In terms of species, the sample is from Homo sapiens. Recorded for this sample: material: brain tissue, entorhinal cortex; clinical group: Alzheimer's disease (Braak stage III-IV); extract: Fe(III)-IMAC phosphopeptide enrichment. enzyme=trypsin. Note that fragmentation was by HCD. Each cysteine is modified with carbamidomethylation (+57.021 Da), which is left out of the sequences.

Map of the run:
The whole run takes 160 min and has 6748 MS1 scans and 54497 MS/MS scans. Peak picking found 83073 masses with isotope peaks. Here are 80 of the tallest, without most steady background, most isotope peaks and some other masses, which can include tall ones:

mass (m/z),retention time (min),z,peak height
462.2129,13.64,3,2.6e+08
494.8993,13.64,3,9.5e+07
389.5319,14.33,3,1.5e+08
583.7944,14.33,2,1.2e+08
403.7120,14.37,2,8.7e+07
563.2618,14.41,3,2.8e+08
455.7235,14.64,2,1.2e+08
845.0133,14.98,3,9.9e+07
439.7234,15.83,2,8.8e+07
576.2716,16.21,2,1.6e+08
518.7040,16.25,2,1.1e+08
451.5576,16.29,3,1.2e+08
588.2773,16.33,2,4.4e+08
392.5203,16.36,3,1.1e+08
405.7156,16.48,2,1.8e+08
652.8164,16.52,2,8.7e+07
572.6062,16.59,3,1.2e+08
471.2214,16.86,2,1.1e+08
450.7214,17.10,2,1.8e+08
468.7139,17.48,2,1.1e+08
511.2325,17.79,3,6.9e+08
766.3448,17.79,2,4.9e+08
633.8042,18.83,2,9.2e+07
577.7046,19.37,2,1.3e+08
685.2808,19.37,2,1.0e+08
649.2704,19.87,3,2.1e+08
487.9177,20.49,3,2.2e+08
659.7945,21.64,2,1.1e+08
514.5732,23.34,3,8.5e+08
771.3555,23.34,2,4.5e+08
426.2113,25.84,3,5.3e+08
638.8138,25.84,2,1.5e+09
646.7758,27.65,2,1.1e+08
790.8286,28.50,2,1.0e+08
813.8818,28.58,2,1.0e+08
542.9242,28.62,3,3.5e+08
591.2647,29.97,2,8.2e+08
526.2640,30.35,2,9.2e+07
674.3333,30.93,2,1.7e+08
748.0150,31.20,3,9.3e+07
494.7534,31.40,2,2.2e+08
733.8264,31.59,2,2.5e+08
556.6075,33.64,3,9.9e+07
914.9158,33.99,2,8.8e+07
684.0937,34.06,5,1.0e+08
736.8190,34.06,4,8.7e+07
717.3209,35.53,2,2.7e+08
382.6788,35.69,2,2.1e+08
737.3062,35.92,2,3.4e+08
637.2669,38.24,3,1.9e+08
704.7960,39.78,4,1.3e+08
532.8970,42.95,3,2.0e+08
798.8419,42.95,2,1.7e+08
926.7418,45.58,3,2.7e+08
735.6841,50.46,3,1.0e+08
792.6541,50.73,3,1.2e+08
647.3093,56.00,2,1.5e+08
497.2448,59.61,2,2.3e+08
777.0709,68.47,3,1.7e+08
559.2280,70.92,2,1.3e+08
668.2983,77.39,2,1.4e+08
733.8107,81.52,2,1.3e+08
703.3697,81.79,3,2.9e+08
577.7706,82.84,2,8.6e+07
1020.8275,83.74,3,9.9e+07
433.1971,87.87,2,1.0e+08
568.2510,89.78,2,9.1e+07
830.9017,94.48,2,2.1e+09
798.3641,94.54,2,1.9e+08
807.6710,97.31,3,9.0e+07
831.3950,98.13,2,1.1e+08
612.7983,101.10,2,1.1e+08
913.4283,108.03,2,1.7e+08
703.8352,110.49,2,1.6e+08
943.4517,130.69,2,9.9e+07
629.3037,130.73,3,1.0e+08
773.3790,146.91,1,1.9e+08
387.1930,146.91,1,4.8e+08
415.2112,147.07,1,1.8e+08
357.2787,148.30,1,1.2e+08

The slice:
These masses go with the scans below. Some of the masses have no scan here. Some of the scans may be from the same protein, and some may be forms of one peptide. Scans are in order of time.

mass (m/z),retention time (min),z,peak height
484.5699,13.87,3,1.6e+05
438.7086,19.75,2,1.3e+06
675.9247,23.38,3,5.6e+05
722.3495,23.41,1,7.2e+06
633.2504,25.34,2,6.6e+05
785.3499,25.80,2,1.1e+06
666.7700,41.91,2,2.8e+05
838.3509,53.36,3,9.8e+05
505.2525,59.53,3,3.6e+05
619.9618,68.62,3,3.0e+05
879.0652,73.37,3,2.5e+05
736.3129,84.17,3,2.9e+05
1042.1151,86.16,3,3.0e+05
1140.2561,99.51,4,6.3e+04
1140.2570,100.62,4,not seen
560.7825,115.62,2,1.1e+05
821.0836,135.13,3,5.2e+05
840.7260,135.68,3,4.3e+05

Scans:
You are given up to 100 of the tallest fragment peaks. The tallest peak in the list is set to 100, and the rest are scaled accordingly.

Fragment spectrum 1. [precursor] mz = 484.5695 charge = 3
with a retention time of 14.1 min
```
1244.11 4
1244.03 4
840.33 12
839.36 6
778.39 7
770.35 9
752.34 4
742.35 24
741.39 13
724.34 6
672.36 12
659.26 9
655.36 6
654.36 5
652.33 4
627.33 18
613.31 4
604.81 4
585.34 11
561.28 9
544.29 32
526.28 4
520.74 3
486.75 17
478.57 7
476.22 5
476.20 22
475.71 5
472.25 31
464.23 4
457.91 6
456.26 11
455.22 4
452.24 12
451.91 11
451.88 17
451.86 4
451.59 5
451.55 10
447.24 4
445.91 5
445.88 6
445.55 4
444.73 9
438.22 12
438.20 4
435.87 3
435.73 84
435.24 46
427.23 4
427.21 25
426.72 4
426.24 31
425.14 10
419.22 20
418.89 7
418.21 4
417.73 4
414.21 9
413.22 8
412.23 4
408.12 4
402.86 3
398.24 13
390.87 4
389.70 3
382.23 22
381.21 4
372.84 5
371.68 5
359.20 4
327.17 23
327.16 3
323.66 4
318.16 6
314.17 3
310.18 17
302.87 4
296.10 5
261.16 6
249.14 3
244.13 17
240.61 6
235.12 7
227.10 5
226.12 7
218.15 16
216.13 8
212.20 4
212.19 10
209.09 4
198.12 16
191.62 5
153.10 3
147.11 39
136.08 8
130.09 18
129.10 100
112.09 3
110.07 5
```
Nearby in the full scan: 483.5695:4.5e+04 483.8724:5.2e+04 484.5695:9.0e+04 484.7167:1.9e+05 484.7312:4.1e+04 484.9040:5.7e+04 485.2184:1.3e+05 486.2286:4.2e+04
Peak assignments:
m/z 147.11: y1
m/z 218.15: y2
m/z 412.23: y4
m/z 778.39: y8
m/z 389.70: y8^2
m/z 438.22: y9^2
m/z 486.75: y10^2
m/z 240.61: b3^2
m/z 520.74: b9^2
m/z 129.10: y1-H2O
m/z 130.09: y1-NH3
m/z 382.23: b3-H3PO4
m/z 191.62: b3-H3PO4^2
m/z 451.91: parent-H3PO4^3
m/z 478.57: parent-H2O^3
m/z 110.07: immonium H
m/z 112.09: immonium R-NH3
m/z 452.24: parent-H3PO4^3 isotope
Putative peptide: RRS[Phospho]PPPGPDGHAK, secure
From: tRNA (guanine-N(7)-)-methyltransferase non-catalytic subunit WDR4 (WDR4, P57081)

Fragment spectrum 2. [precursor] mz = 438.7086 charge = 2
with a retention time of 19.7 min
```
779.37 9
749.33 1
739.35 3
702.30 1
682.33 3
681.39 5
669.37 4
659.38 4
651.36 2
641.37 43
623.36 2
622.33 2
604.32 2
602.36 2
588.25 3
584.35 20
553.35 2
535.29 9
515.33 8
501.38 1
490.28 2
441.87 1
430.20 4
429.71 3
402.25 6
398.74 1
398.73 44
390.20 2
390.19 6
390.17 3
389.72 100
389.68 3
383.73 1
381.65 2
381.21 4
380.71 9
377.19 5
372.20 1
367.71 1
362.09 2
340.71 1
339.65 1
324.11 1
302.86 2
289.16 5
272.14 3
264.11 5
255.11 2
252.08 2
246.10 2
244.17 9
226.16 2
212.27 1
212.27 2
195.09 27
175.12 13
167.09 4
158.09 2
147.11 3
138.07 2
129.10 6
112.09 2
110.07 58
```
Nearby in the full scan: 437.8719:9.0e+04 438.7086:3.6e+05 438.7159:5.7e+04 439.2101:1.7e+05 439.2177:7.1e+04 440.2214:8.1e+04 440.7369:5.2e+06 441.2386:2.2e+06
Peak assignments:
m/z 175.12: y1
m/z 289.16: y2
m/z 402.25: y3
m/z 515.33: y4
m/z 682.33: y5
m/z 739.35: y6
m/z 195.09: b2
m/z 362.09: b3
m/z 588.25: b5
m/z 702.30: b6
m/z 158.09: y1-NH3
m/z 272.14: y2-NH3
m/z 584.35: y5-H3PO4
m/z 641.37: y6-H3PO4
m/z 264.11: b3-H3PO4
m/z 377.19: b4-H3PO4
m/z 490.28: b5-H3PO4
m/z 604.32: b6-H3PO4
m/z 167.09: a2
m/z 389.72: parent-H3PO4^2
m/z 429.71: parent-H2O^2
m/z 430.20: parent-NH3^2
m/z 110.07: immonium H
m/z 112.09: immonium R-NH3
Putative peptide: HGS[Phospho]ILNR, secure
From: Rho guanine nucleotide exchange factor 12 (ARHGEF12, Q9NZN5)

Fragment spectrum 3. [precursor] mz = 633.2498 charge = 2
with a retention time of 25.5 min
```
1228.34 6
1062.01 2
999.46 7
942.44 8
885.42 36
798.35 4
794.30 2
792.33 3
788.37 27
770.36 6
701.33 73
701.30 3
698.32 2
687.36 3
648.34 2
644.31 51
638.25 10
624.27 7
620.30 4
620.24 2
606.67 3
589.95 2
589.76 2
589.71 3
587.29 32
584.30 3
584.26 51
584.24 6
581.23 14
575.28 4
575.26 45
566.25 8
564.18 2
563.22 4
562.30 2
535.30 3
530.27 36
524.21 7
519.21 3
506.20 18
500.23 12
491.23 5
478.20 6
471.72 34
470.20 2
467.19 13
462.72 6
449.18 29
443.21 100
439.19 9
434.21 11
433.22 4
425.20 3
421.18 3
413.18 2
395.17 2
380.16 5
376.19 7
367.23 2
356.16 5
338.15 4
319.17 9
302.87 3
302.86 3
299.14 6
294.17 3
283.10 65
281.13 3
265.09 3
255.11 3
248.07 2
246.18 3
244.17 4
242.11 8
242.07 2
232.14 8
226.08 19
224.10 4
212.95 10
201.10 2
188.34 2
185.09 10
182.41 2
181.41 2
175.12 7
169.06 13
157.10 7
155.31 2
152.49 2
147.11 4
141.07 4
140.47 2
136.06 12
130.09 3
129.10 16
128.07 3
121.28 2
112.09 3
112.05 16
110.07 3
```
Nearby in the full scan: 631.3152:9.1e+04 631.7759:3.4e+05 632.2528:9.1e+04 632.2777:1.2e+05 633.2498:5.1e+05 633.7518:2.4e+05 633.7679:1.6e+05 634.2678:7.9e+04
Peak assignments:
m/z 175.12: y1
m/z 232.14: y2
m/z 319.17: y3
m/z 376.19: y4
m/z 433.22: y5
m/z 530.27: y6
m/z 587.29: y7
m/z 644.31: y8
m/z 701.33: y9
m/z 788.37: y10
m/z 885.42: y11
m/z 443.21: y11^2
m/z 942.44: y12
m/z 471.72: y12^2
m/z 999.46: y13
m/z 500.23: y13^2
m/z 770.36: y10-H2O
m/z 434.21: y11-H2O^2
m/z 462.72: y12-H2O^2
m/z 491.23: y13-H2O^2
m/z 169.06: b2-H3PO4
m/z 226.08: b3-H3PO4
m/z 283.10: b4-H3PO4
m/z 380.16: b5-H3PO4
m/z 467.19: b6-H3PO4
m/z 524.21: b7-H3PO4
m/z 581.23: b8-H3PO4
m/z 638.25: b9-H3PO4
m/z 792.33: b11-H3PO4
m/z 584.26: parent-H3PO4^2
m/z 157.10: int. PS-CO
m/z 185.09: int. PS
m/z 224.10: int. GPS-H2O
m/z 242.11: int. GPS
m/z 299.14: int. GGPS
m/z 356.16: int. PSGGG
m/z 112.09: immonium R-NH3
Putative peptide: [Acetyl]-S[Phospho]GGGPSGGGPGGSGR, secure
From: Glycogen synthase kinase-3 alpha (GSK3A, P49840)

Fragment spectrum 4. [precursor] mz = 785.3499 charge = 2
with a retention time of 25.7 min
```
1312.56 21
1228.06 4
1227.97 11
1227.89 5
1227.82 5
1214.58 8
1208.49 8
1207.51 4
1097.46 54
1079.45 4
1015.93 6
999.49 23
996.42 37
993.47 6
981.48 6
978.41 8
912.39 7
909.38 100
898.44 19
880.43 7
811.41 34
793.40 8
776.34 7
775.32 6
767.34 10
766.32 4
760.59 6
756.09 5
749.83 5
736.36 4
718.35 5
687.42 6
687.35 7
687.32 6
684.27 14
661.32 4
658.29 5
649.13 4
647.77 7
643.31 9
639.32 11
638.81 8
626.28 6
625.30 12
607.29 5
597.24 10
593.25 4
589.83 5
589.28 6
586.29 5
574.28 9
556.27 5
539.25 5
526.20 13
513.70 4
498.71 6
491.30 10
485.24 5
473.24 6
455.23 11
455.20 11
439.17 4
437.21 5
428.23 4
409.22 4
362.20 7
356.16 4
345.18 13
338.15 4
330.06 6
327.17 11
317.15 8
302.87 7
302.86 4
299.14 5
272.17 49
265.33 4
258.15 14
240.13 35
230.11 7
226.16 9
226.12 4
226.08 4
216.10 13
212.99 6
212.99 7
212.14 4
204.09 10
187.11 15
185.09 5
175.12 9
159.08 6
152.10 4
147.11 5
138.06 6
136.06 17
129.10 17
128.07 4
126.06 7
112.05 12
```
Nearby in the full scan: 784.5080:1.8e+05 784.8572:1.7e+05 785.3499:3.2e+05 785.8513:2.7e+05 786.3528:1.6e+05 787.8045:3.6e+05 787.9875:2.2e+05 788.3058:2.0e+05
Peak assignments:
m/z 175.12: y1
m/z 272.17: y2
m/z 439.17: y3
m/z 526.20: y4
m/z 597.24: y5
m/z 684.27: y6
m/z 909.38: y8
m/z 455.20: y8^2
m/z 996.42: y9
m/z 498.71: y9^2
m/z 1097.46: y10
m/z 1312.56: y12
m/z 749.83: y14^2
m/z 159.08: b2
m/z 258.15: b3
m/z 345.18: b4
m/z 473.24: b5
m/z 574.28: b6
m/z 661.32: b7
m/z 428.23: y4-H3PO4
m/z 586.29: y6-H3PO4
m/z 811.41: y8-H3PO4
m/z 898.44: y9-H3PO4
m/z 978.41: y9-H2O
m/z 999.49: y10-H3PO4
m/z 1079.45: y10-H2O
m/z 1207.51: y11-H2O
m/z 1208.49: y11-NH3
m/z 1214.58: y12-H3PO4
m/z 647.77: y12-H2O^2
m/z 240.13: b3-H2O
m/z 327.17: b4-H2O
m/z 455.23: b5-H2O
m/z 556.27: b6-H2O
m/z 643.31: b7-H2O
m/z 736.36: parent-H3PO4^2
m/z 776.34: parent-H2O^2
m/z 185.09: int. SP
m/z 187.11: int. SV
m/z 216.10: int. SQ
m/z 226.12: int. PQ
m/z 230.11: int. QT
m/z 299.14: int. SQT-H2O
m/z 317.15: int. SQT
Putative peptide: ASVSQTSPQSASS[Phospho]PR, secure
From: RB1-inducible coiled-coil protein 1 (RB1CC1, Q8TDY2)

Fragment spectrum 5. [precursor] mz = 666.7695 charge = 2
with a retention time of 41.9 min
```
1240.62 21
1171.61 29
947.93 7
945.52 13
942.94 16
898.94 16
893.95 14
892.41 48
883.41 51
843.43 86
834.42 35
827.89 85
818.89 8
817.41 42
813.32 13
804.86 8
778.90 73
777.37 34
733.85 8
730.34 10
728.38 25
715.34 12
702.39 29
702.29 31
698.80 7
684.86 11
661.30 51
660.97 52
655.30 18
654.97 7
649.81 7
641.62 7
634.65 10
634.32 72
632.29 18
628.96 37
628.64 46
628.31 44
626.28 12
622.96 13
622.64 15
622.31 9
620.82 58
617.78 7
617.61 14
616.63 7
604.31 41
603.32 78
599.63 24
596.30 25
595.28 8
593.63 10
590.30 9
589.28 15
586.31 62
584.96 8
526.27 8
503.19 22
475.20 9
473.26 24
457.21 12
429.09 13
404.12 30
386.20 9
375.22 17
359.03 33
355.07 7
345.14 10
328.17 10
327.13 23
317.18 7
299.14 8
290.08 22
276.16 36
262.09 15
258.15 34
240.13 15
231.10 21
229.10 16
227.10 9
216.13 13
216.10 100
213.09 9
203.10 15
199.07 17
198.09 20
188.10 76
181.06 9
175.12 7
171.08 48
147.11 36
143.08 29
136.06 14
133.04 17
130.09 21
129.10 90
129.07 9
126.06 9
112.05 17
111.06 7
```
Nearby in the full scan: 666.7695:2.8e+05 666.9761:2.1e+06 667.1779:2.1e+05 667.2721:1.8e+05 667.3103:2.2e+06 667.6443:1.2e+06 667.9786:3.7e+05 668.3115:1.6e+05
Peak assignments:
m/z 147.11: y1
m/z 702.29: y6
m/z 290.08: b2
m/z 404.12: b3
m/z 503.19: b4
m/z 129.10: y1-H2O
m/z 130.09: y1-NH3
m/z 604.31: y6-H3PO4
m/z 813.32: y7-NH3
m/z 133.04: a1
m/z 262.09: a2
m/z 475.20: a4
m/z 617.78: parent-H3PO4^2
Putative peptide: CENVQPS[Phospho]GSFK, uncertain; CENVQPSGS[Phospho]FK, uncertain
From: Serine dehydratase-like (SDSL, Q96GA7)

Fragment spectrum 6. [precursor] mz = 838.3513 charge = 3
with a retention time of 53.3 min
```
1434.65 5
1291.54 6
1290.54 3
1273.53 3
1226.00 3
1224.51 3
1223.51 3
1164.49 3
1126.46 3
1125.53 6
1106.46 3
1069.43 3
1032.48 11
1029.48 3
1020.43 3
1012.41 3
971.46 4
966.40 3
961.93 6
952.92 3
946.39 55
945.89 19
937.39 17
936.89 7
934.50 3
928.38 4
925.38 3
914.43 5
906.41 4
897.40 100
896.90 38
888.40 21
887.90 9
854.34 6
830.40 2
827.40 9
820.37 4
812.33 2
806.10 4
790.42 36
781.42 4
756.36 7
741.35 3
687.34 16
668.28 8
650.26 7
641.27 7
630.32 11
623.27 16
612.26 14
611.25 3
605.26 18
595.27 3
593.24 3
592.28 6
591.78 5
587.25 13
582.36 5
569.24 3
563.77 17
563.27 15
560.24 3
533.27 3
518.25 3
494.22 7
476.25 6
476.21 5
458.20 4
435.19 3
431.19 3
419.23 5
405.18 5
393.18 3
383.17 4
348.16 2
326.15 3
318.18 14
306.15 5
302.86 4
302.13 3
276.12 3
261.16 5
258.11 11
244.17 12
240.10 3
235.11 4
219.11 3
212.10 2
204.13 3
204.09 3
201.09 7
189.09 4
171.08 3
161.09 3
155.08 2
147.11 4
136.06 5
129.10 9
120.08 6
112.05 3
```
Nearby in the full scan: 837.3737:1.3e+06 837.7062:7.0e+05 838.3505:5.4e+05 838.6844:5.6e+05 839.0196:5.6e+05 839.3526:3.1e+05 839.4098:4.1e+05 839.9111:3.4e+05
Peak assignments:
m/z 147.11: y1
m/z 204.13: y2
m/z 261.16: y3
m/z 318.18: y4
m/z 419.23: y5
m/z 476.25: y6
m/z 533.27: y7
m/z 630.32: y8
m/z 687.34: y9
m/z 854.34: y10
m/z 925.38: y11
m/z 1012.41: y12
m/z 1069.43: y13
m/z 1126.46: y14
m/z 1223.51: y15
m/z 612.26: y15^2
m/z 945.89: y26^2
m/z 189.09: b2
m/z 276.12: b3
m/z 494.22: b5
m/z 623.27: b6
m/z 1290.54: b17
m/z 129.10: y1-H2O
m/z 756.36: y10-H3PO4
m/z 827.40: y11-H3PO4
m/z 914.43: y12-H3PO4
m/z 971.46: y13-H3PO4
m/z 1125.53: y15-H3PO4
m/z 563.27: y15-H3PO4^2
m/z 591.78: y16-H3PO4^2
m/z 896.90: y26-H3PO4^2
m/z 936.89: y26-H2O^2
m/z 171.08: b2-H2O
m/z 258.11: b3-H2O
m/z 405.18: b4-H2O
m/z 476.21: b5-H2O
m/z 605.26: b6-H2O
m/z 161.09: a2
m/z 595.27: a6
m/z 155.08: int. PG
m/z 201.09: int. AE
m/z 212.10: int. PGG
m/z 219.11: int. FA
m/z 235.11: int. SF
m/z 306.15: int. SFA
m/z 326.15: int. PGGGG
m/z 348.16: int. FAE
m/z 383.17: int. PGGGGG
m/z 393.18: int. SSFA
m/z 435.19: int. SFAE
m/z 120.08: immonium F
m/z 563.77: y15-H3PO4^2 isotope
m/z 592.28: y16-H3PO4^2 isotope
m/z 1224.51: y15 isotope
Putative peptide: TSSFAEPGGGGGGGGGGPGGSAS[Phospho]GPGGTGGGK, secure
From: Glycogen synthase kinase-3 alpha (GSK3A, P49840)

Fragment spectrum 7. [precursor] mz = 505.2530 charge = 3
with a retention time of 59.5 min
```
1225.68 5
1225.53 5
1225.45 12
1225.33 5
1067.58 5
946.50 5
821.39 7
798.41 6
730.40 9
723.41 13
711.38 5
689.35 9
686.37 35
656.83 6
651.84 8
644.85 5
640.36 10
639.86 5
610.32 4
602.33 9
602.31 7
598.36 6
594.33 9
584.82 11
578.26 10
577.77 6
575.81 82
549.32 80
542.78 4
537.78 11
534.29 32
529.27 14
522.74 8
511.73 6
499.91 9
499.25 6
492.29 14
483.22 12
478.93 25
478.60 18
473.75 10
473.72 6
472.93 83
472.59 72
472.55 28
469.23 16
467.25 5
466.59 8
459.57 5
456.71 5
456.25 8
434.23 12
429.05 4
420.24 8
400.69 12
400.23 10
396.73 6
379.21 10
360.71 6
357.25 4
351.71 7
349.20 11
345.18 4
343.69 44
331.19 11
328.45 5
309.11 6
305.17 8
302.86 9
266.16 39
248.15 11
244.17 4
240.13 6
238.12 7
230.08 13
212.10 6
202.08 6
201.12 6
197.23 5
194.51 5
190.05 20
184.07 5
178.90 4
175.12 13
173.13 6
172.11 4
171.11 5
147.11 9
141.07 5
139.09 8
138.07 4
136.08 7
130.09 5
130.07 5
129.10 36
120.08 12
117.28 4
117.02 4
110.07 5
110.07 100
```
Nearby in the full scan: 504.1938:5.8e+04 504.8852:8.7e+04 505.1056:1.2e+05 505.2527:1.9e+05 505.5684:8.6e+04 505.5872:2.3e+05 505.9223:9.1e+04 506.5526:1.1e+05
Peak assignments:
m/z 175.12: y1
m/z 379.21: y3
m/z 492.29: y4
m/z 549.32: y5
m/z 686.37: y6
m/z 343.69: y6^2
m/z 400.23: y7^2
m/z 1067.58: y10
m/z 534.29: y10^2
m/z 459.57: y12^3
m/z 266.16: b2
m/z 483.22: b8^2
m/z 511.73: b9^2
m/z 575.81: y11-H3PO4^2
m/z 639.86: y12-H3PO4^2
m/z 248.15: b2-H2O
m/z 349.20: b3-H3PO4
m/z 730.40: b7-H3PO4
m/z 434.23: b8-H3PO4^2
m/z 472.59: parent-H3PO4^3
m/z 499.25: parent-H2O^3
m/z 171.11: int. GL
m/z 212.10: int. PN
m/z 110.07: immonium H
m/z 120.08: immonium F
m/z 472.93: parent-H3PO4^3 isotope
Putative peptide: HKT[Phospho]GPNLHGLFGR, secure
From: Cytochrome c (CYCS, P99999)

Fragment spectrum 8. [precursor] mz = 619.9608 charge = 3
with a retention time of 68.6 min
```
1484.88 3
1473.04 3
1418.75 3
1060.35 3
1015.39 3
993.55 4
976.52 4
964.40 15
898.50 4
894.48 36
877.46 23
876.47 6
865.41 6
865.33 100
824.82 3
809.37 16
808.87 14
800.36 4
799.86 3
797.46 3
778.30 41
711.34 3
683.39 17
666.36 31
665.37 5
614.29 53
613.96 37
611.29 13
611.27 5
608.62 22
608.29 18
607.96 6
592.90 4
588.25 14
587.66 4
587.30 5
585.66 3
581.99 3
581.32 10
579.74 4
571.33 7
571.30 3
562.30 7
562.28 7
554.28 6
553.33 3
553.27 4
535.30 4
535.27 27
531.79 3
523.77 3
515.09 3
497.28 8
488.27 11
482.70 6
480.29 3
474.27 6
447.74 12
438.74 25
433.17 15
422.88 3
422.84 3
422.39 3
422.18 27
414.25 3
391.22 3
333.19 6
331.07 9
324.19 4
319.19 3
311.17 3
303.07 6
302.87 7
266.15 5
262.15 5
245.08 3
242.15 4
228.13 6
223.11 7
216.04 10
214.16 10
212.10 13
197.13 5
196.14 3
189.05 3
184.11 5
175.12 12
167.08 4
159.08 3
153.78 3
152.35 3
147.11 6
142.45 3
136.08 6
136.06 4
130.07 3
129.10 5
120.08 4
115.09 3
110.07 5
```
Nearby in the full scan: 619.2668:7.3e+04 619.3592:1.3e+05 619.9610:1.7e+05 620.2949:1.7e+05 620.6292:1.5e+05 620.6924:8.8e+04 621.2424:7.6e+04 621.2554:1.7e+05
Peak assignments:
m/z 175.12: y1
m/z 262.15: y2
m/z 422.18: y3
m/z 535.27: y4
m/z 778.30: y5
m/z 865.33: y6
m/z 433.17: y6^2
m/z 964.40: y7
m/z 482.70: y7^2
m/z 588.25: y9^2
m/z 808.87: y13^2
m/z 865.41: y14^2
m/z 242.15: b2
m/z 683.39: b6
m/z 894.48: b8
m/z 447.74: b8^2
m/z 993.55: b9
m/z 497.28: b9^2
m/z 579.74: y9-NH3^2
m/z 799.86: y13-H2O^2
m/z 800.36: y13-NH3^2
m/z 324.19: b3-NH3
m/z 480.29: b4-NH3
m/z 665.37: b6-H2O
m/z 666.36: b6-NH3
m/z 333.19: b6-H2O^2
m/z 876.47: b8-H2O
m/z 877.46: b8-NH3
m/z 438.74: b8-H2O^2
m/z 976.52: b9-NH3
m/z 488.27: b9-H2O^2
m/z 531.79: b10-H2O^2
m/z 214.16: a2
m/z 587.30: parent-H3PO4^3
m/z 613.96: parent-H2O^3
m/z 184.11: int. PN-CO
m/z 212.10: int. PN
m/z 303.07: int. SY[Phospho]-CO
m/z 311.17: int. PNV
m/z 331.07: int. SY[Phospho]
m/z 136.08: immonium Y
m/z 216.04: immonium Y(ph)
m/z 614.29: parent-H2O^3 isotope
m/z 809.37: y13^2 isotope
Putative peptide: QLVRGEPNVSY[Phospho]ICSR, secure
From: Glycogen synthase kinase-3 alpha (GSK3A, P49840) (or a close relative)

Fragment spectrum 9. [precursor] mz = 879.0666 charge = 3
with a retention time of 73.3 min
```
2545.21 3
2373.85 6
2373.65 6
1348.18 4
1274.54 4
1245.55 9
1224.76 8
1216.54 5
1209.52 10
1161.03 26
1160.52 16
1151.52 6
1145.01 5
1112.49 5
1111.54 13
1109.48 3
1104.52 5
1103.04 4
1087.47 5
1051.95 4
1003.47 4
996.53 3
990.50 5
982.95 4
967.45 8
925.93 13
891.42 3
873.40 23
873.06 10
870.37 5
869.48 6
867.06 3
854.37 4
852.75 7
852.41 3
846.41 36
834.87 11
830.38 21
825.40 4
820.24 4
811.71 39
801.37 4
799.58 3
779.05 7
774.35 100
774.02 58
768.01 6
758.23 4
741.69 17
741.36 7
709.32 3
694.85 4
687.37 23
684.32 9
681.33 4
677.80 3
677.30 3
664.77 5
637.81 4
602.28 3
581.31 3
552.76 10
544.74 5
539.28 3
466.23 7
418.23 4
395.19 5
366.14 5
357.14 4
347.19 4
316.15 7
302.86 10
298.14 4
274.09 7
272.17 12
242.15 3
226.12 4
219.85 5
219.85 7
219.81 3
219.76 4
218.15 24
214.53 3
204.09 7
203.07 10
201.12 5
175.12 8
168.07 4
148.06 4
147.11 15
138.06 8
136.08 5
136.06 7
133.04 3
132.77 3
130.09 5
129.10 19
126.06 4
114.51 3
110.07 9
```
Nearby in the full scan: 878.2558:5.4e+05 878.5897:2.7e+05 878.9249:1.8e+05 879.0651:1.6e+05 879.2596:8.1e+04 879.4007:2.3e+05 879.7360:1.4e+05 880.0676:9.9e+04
Peak assignments:
m/z 147.11: y1
m/z 218.15: y2
m/z 347.19: y3
m/z 418.23: y4
m/z 687.37: y7
m/z 854.37: y8
m/z 967.45: y9
m/z 1104.52: y10
m/z 552.76: y10^2
m/z 637.81: y12^2
m/z 681.33: y13^2
m/z 1160.52: y22^2
m/z 774.02: y22^3
m/z 811.71: y23^3
m/z 203.07: b2
m/z 316.15: b3
m/z 1274.54: b12
m/z 834.87: b16^2
m/z 891.42: b17^2
m/z 1109.48: b21^2
m/z 1145.01: b22^2
m/z 1209.52: b23^2
m/z 129.10: y1-H2O
m/z 130.09: y1-NH3
m/z 201.12: y2-NH3
m/z 869.48: y9-H3PO4
m/z 801.37: y15-H2O^2
m/z 1111.54: y22-H3PO4^2
m/z 1151.52: y22-H2O^2
m/z 298.14: b3-H2O
m/z 395.19: b4-H2O
m/z 925.93: b18-H3PO4^2
m/z 846.41: parent-H3PO4^3
m/z 873.06: parent-H2O^3
m/z 873.40: parent-NH3^3
m/z 357.14: int. PGSD
m/z 110.07: immonium H
m/z 774.35: y22^3 isotope
m/z 1161.03: y22^2 isotope
Putative peptide: SDLPGSDKDTEESGLHLS[Phospho]PTAAEAK, secure
From: Isoform 2 of Na(+)/H(+) exchange regulatory cofactor NHE-RF2 (NHERF2, Q15599-2)

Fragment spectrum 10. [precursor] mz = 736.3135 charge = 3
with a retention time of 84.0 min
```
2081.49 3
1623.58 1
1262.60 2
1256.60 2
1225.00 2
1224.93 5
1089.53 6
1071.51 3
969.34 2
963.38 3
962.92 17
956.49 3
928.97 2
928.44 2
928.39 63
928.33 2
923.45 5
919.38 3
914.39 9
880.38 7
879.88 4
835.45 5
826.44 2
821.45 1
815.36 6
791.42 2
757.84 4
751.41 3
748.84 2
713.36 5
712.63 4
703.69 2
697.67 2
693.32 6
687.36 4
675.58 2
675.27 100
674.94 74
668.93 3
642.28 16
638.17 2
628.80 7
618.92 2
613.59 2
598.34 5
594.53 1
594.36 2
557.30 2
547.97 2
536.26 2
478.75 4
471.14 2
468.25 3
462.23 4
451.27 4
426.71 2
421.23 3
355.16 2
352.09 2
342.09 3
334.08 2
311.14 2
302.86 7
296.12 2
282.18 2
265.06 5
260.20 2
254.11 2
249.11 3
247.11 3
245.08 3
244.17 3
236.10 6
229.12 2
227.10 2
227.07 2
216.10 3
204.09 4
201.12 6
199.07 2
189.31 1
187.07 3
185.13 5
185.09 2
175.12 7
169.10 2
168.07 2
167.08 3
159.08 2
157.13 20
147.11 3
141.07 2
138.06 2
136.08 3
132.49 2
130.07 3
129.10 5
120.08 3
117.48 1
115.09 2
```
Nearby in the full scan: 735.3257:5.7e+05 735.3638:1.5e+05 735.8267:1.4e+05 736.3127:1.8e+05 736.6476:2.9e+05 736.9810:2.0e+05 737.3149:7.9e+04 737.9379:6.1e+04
Peak assignments:
m/z 175.12: y1
m/z 451.27: y3
m/z 598.34: y4
m/z 713.36: y5
m/z 421.23: y6^2
m/z 956.49: y7
m/z 478.75: y7^2
m/z 1071.51: y8
m/z 536.26: y8^2
m/z 1256.60: y10
m/z 628.80: y10^2
m/z 693.32: y11^2
m/z 757.84: y12^2
m/z 815.36: y13^2
m/z 879.88: y14^2
m/z 963.38: y15^2
m/z 674.94: y16^3
m/z 712.63: y17^3
m/z 185.13: b2
m/z 282.18: b3
m/z 748.84: y12-H2O^2
m/z 914.39: y15-H3PO4^2
m/z 962.92: y16-H3PO4^2
m/z 157.13: a2
m/z 638.17: int. PS[Phospho]EDE
m/z 120.08: immonium F
m/z 136.08: immonium Y
m/z 675.27: y16^3 isotope
m/z 880.38: y14^2 isotope
Putative peptide: ALPS[Phospho]EDEEGQDDKDFYLR, secure
From: Nesprin-1 (SYNE1, Q8NF91)

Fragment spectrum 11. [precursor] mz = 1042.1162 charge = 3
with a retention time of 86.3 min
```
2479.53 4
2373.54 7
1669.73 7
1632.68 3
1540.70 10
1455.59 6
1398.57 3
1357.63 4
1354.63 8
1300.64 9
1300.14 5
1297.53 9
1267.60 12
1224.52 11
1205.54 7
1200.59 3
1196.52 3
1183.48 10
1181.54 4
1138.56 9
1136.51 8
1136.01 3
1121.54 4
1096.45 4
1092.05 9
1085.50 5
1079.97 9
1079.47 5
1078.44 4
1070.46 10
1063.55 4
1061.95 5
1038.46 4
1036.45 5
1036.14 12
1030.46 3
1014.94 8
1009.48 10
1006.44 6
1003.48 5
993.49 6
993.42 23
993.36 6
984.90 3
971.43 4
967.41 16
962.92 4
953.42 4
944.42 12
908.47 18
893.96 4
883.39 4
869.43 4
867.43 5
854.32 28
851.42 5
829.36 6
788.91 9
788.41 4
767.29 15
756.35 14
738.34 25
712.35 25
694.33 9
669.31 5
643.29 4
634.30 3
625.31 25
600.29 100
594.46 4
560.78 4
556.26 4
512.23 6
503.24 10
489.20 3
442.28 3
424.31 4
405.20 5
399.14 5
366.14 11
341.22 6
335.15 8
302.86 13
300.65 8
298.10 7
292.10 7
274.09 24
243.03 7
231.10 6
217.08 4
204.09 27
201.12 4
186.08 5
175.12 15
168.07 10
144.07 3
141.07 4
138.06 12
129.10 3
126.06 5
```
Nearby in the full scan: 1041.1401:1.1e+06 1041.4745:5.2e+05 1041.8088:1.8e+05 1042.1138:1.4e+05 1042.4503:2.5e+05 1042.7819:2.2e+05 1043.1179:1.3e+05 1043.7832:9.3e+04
Peak assignments:
m/z 175.12: y1
m/z 335.15: y2
m/z 503.24: y4
m/z 600.29: y5
m/z 300.65: y5^2
m/z 767.29: y6
m/z 854.32: y7
m/z 967.41: y8
m/z 1096.45: y9
m/z 1183.48: y10
m/z 1297.53: y11
m/z 1398.57: y12
m/z 1455.59: y13
m/z 298.10: b2
m/z 399.14: b3
m/z 512.23: b4
m/z 625.31: b5
m/z 712.35: b6
m/z 405.20: b7^2
m/z 908.47: b8
m/z 1138.56: b10
m/z 1267.60: b11
m/z 634.30: b11^2
m/z 1354.63: b12
m/z 1540.70: b14
m/z 1669.73: b15
m/z 971.43: b18^2
m/z 1014.94: b19^2
m/z 1079.47: b20^2
m/z 1136.01: b21^2
m/z 669.31: y6-H3PO4
m/z 756.35: y7-H3PO4
m/z 869.43: y8-H3PO4
m/z 1078.44: y9-H2O
m/z 1085.50: y10-H3PO4
m/z 1357.63: y13-H3PO4
m/z 694.33: b6-H2O
m/z 560.78: b10-H2O^2
m/z 962.92: b18-NH3^2
m/z 1006.44: b19-NH3^2
m/z 1070.46: b20-H2O^2
m/z 201.12: int. LS
m/z 217.08: int. ES
m/z 231.10: int. TE
m/z 556.26: int. PVTEE
m/z 643.29: int. PVTEES
m/z 1079.97: b20^2 isotope
m/z 1136.51: b21^2 isotope
Putative peptide: CHTLLSPVTEESGEEGTNSEISS[Phospho]PPACR, secure
From: Nesprin-1 (SYNE1, Q8NF91)

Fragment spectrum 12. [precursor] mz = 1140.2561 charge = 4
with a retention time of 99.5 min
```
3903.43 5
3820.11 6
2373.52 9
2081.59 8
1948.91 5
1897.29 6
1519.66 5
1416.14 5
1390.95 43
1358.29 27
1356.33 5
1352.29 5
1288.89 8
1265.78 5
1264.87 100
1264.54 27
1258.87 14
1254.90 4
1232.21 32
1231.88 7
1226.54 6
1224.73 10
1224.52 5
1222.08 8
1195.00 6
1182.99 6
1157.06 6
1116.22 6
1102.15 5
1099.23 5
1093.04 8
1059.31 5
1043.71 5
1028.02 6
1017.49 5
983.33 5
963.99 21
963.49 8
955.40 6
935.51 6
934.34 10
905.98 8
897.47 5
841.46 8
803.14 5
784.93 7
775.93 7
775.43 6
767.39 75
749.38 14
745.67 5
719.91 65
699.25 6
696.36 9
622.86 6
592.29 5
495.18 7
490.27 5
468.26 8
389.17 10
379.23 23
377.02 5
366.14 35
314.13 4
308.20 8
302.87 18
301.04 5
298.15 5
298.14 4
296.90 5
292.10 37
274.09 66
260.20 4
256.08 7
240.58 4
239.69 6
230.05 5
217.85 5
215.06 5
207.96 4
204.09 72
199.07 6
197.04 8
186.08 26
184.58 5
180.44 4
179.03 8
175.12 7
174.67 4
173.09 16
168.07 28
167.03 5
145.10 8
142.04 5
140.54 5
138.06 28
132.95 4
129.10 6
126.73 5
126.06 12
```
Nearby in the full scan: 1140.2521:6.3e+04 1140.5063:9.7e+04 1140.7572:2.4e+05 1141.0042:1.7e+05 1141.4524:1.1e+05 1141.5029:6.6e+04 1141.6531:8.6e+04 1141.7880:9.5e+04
Peak assignments:
m/z 935.51: y8
m/z 468.26: y8^2
m/z 622.86: y11^2
m/z 719.91: y13^2
m/z 841.46: y15^2
m/z 905.98: y16^2
m/z 963.49: y17^2
m/z 1028.02: y18^2
m/z 1157.06: y20^2
m/z 1264.54: y32^3
m/z 173.09: b2
m/z 389.17: b4
m/z 696.36: b7
m/z 767.39: b8
m/z 129.10: y1-H2O
m/z 775.43: y14-H2O^2
m/z 897.47: y16-NH3^2
m/z 749.38: b8-H2O
m/z 145.10: a2
m/z 308.20: int. PPL
m/z 314.13: int. SEP
m/z 379.23: int. PPLA
m/z 775.93: y14-H2O^2 isotope
m/z 1264.87: y32^3 isotope
Putative peptide: TASEPPLAPPVS[Phospho]EEEDEEEEEEEDENEPPPVIAPRPEHTK, probable
From: Serine/threonine-protein kinase PAK 3 (PAK3, O75914)

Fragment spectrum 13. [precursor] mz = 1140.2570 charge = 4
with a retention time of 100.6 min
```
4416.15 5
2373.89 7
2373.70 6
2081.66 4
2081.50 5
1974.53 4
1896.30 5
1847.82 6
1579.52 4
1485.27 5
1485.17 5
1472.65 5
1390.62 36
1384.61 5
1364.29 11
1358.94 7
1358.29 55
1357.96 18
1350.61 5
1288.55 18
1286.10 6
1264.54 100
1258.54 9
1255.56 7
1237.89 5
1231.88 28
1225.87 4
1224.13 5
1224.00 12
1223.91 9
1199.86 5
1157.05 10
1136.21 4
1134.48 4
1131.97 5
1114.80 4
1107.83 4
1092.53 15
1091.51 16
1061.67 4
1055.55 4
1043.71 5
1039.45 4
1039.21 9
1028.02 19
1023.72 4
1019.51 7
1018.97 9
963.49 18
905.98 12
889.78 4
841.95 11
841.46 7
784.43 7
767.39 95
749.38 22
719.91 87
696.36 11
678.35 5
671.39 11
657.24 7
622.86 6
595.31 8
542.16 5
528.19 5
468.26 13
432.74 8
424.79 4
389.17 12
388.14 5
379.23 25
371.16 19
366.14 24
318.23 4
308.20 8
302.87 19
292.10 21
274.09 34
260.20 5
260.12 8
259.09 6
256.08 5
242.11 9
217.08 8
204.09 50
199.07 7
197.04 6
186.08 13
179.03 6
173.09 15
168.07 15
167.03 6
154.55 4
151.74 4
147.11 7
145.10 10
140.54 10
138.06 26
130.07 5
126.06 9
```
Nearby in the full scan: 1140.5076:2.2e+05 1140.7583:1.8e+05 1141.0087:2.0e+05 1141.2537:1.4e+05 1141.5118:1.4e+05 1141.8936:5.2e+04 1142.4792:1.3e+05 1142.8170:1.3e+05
The same precursor as scan 12. The peaks in common include scan 12's y11^2, y13^2, y15^2, y16^2, y17^2, y18^2, y20^2 and y32^3.
Peak assignments:
m/z 147.11: y1
m/z 432.74: y7^2
m/z 468.26: y8^2
m/z 622.86: y11^2
m/z 671.39: y12^2
m/z 719.91: y13^2
m/z 784.43: y14^2
m/z 841.46: y15^2
m/z 905.98: y16^2
m/z 963.49: y17^2
m/z 1028.02: y18^2
m/z 1092.53: y19^2
m/z 1157.05: y20^2
m/z 1286.10: y22^2
m/z 1350.61: y23^2
m/z 1472.65: y25^2
m/z 1896.30: y32^2
m/z 1264.54: y32^3
m/z 1390.62: y36^3
m/z 173.09: b2
m/z 260.12: b3
m/z 389.17: b4
m/z 696.36: b7
m/z 767.39: b8
m/z 1019.51: y18-NH3^2
m/z 242.11: b3-H2O
m/z 371.16: b4-H2O
m/z 678.35: b7-H2O
m/z 749.38: b8-H2O
m/z 145.10: a2
m/z 199.07: int. SE-H2O
m/z 217.08: int. SE
m/z 259.09: int. EE
m/z 308.20: int. PPL
m/z 379.23: int. PPLA
m/z 388.14: int. EEE
m/z 841.95: y15^2 isotope
Putative peptide: TASEPPLAPPVS[Phospho]EEEDEEEEEEEDENEPPPVIAPRPEHTK, secure
From: Serine/threonine-protein kinase PAK 3 (PAK3, O75914)

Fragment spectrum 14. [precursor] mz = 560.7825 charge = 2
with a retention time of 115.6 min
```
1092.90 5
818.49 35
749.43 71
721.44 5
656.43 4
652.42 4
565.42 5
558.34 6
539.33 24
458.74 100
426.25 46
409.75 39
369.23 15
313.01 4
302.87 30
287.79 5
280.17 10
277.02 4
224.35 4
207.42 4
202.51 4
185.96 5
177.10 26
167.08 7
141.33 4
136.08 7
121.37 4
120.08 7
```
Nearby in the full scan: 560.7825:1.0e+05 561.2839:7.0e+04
Peak assignments:
m/z 369.23: y3
m/z 426.25: y4
m/z 539.33: y5
m/z 652.42: y6
m/z 458.74: y8^2
m/z 721.44: y7-H3PO4
m/z 818.49: y8-H3PO4
m/z 409.75: y8-H3PO4^2
m/z 177.10: a2
m/z 120.08: immonium F
Putative peptide: GFPS[Phospho]ILGPPR, secure
From: Rho guanine nucleotide exchange factor 12 (ARHGEF12, Q9NZN5)

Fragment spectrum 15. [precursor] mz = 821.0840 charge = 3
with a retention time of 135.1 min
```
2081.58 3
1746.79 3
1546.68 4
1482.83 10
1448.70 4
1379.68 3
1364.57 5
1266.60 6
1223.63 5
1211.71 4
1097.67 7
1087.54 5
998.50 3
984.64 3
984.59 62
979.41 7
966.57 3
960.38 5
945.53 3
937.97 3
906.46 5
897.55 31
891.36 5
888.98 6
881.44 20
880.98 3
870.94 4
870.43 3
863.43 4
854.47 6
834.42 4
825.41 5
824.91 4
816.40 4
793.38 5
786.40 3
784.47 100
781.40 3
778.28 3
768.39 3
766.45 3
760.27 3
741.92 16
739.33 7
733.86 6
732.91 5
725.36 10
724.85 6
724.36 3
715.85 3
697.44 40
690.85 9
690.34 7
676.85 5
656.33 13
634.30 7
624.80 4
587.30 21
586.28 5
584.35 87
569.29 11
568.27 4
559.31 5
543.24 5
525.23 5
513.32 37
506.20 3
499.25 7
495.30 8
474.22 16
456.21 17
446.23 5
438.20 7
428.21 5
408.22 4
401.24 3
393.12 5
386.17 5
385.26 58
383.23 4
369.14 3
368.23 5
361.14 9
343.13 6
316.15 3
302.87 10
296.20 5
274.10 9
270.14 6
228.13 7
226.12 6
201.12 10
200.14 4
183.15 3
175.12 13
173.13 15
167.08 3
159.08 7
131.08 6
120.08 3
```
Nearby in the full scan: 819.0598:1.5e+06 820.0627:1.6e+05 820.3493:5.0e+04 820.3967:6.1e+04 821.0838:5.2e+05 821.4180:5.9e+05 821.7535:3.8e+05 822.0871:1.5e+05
Peak assignments:
m/z 175.12: y1
m/z 385.26: y3
m/z 513.32: y4
m/z 584.35: y5
m/z 697.44: y6
m/z 784.47: y7
m/z 897.55: y8
m/z 984.59: y9
m/z 1097.67: y10
m/z 1211.71: y11
m/z 1482.83: y14
m/z 741.92: y14^2
m/z 854.47: y16^2
m/z 937.97: y17^2
m/z 768.39: y21^3
m/z 159.08: b2
m/z 274.10: b3
m/z 361.14: b4
m/z 474.22: b5
m/z 587.30: b6
m/z 979.41: b9
m/z 1364.57: b13
m/z 368.23: y3-NH3
m/z 495.30: y4-H2O
m/z 766.45: y7-H2O
m/z 966.57: y9-H2O
m/z 732.91: y14-H2O^2
m/z 888.98: y17-H3PO4^2
m/z 945.53: y18-H3PO4^2
m/z 343.13: b4-H2O
m/z 456.21: b5-H2O
m/z 569.29: b6-H2O
m/z 656.33: b7-H3PO4
m/z 881.44: b9-H3PO4
m/z 1266.60: b13-H3PO4
m/z 1379.68: b14-H3PO4
m/z 1546.68: b15-H2O
m/z 1746.79: b17-H2O
m/z 131.08: a2
m/z 446.23: a5
m/z 559.31: a6
m/z 173.13: int. SL-CO
m/z 200.14: int. NL-CO
m/z 201.12: int. SL
m/z 226.12: int. PQ
m/z 228.13: int. NL
m/z 316.15: int. DSL
m/z 386.17: int. PSSN
m/z 393.12: int. S[Phospho]PQ
m/z 401.24: int. LSLS
m/z 499.25: int. PSSNL
m/z 506.20: int. LS[Phospho]PQ
m/z 586.28: int. PSSNLS
Putative peptide: SADSLLS[Phospho]PQPSSNLSLSLAQPLR, secure
From: Nesprin-1 (SYNE1, Q8NF91)

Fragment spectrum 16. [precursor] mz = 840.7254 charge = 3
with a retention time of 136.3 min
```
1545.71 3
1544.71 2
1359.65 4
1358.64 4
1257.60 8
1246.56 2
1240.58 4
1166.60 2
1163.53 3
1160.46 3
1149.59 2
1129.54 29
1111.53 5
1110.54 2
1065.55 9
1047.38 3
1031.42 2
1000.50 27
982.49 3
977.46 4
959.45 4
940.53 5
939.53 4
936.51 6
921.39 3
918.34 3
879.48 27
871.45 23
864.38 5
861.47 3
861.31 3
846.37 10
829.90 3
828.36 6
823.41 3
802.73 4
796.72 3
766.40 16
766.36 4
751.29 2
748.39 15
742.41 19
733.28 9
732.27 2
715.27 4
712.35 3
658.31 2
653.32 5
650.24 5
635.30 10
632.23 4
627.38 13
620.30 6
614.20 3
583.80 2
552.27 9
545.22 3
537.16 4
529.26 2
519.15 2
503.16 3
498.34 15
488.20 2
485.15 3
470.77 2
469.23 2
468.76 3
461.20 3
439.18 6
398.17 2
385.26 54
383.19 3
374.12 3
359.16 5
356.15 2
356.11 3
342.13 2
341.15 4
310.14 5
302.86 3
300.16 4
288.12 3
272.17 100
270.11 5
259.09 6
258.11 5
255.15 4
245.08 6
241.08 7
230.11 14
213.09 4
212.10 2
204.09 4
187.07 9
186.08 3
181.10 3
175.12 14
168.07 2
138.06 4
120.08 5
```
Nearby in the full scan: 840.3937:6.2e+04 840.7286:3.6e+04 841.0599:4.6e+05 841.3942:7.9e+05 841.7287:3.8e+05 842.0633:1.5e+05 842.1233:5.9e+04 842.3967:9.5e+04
Peak assignments:
m/z 1149.59: y10
m/z 288.12: b3
m/z 545.22: b5
m/z 270.11: b3-H2O
m/z 398.17: b4-H2O
m/z 120.08: immonium F
Putative peptide: DTAQEELKT[Phospho]QFN[Deamidated]DIMTVAKEK, outside chance; MSVSRTMEDSCELDLVYVTER, outside chance
From: Nesprin-1 (SYNE1, Q8NF91), if the peptide is right

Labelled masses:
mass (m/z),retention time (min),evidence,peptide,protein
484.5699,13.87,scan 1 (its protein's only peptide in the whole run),RRS[Phospho]PPPGPDGHAK,WDR4 (rests on one peptide)
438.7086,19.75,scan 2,HGS[Phospho]ILNR,ARHGEF12
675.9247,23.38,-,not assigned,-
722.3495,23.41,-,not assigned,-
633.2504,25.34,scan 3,[Acetyl]-S[Phospho]GGGPSGGGPGGSGR,GSK3A
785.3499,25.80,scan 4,ASVSQTSPQSASS[Phospho]PR,RB1CC1
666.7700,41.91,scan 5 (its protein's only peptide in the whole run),CENVQPS[Phospho]GSFK (site uncertain),SDSL (rests on one peptide)
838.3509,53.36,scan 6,TSSFAEPGGGGGGGGGGPGGSAS[Phospho]GPGGTGGGK,GSK3A
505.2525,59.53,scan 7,HKT[Phospho]GPNLHGLFGR,CYCS
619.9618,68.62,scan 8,QLVRGEPNVSY[Phospho]ICSR,GSK3A (or a close relative)
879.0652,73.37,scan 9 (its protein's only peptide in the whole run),SDLPGSDKDTEESGLHLS[Phospho]PTAAEAK,NHERF2 (rests on one peptide)
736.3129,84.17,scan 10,ALPS[Phospho]EDEEGQDDKDFYLR,SYNE1
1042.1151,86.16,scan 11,CHTLLSPVTEESGEEGTNSEISS[Phospho]PPACR,SYNE1
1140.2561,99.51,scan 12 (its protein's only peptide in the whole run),TASEPPLAPPVS[Phospho]EEEDEEEEEEEDENEPPPVIAPRPEHTK,PAK3 (rests on one peptide)
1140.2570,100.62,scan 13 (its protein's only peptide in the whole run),TASEPPLAPPVS[Phospho]EEEDEEEEEEEDENEPPPVIAPRPEHTK,PAK3 (rests on one peptide)
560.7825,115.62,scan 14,GFPS[Phospho]ILGPPR,ARHGEF12
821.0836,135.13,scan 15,SADSLLS[Phospho]PQPSSNLSLSLAQPLR,SYNE1
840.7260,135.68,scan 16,DTAQEELKT[Phospho]QFN[Deamidated]DIMTVAKEK (only a guess),"SYNE1, if the peptide is right"

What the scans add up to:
- Scans 2 and 14: 2 peptides of Rho guanine nucleotide exchange factor 12 (ARHGEF12, Q9NZN5). These scans cover residues 20-26 and 596-605 of its 1544 residues.
- Scans 3, 6 and 8: 3 peptides of Glycogen synthase kinase-3 alpha (GSK3A, P49840). These scans cover residues 2-16, 19-50 and 269-283 of its 483 residues. 1 of the peptides could also come from a close relative.
- Scans 10, 11 and 15: 3 peptides of Nesprin-1 (SYNE1, Q8NF91). These scans cover residues 5853-5880, 8244-8266 and 8302-8319 of its 8797 residues. Scan 16 may belong here too.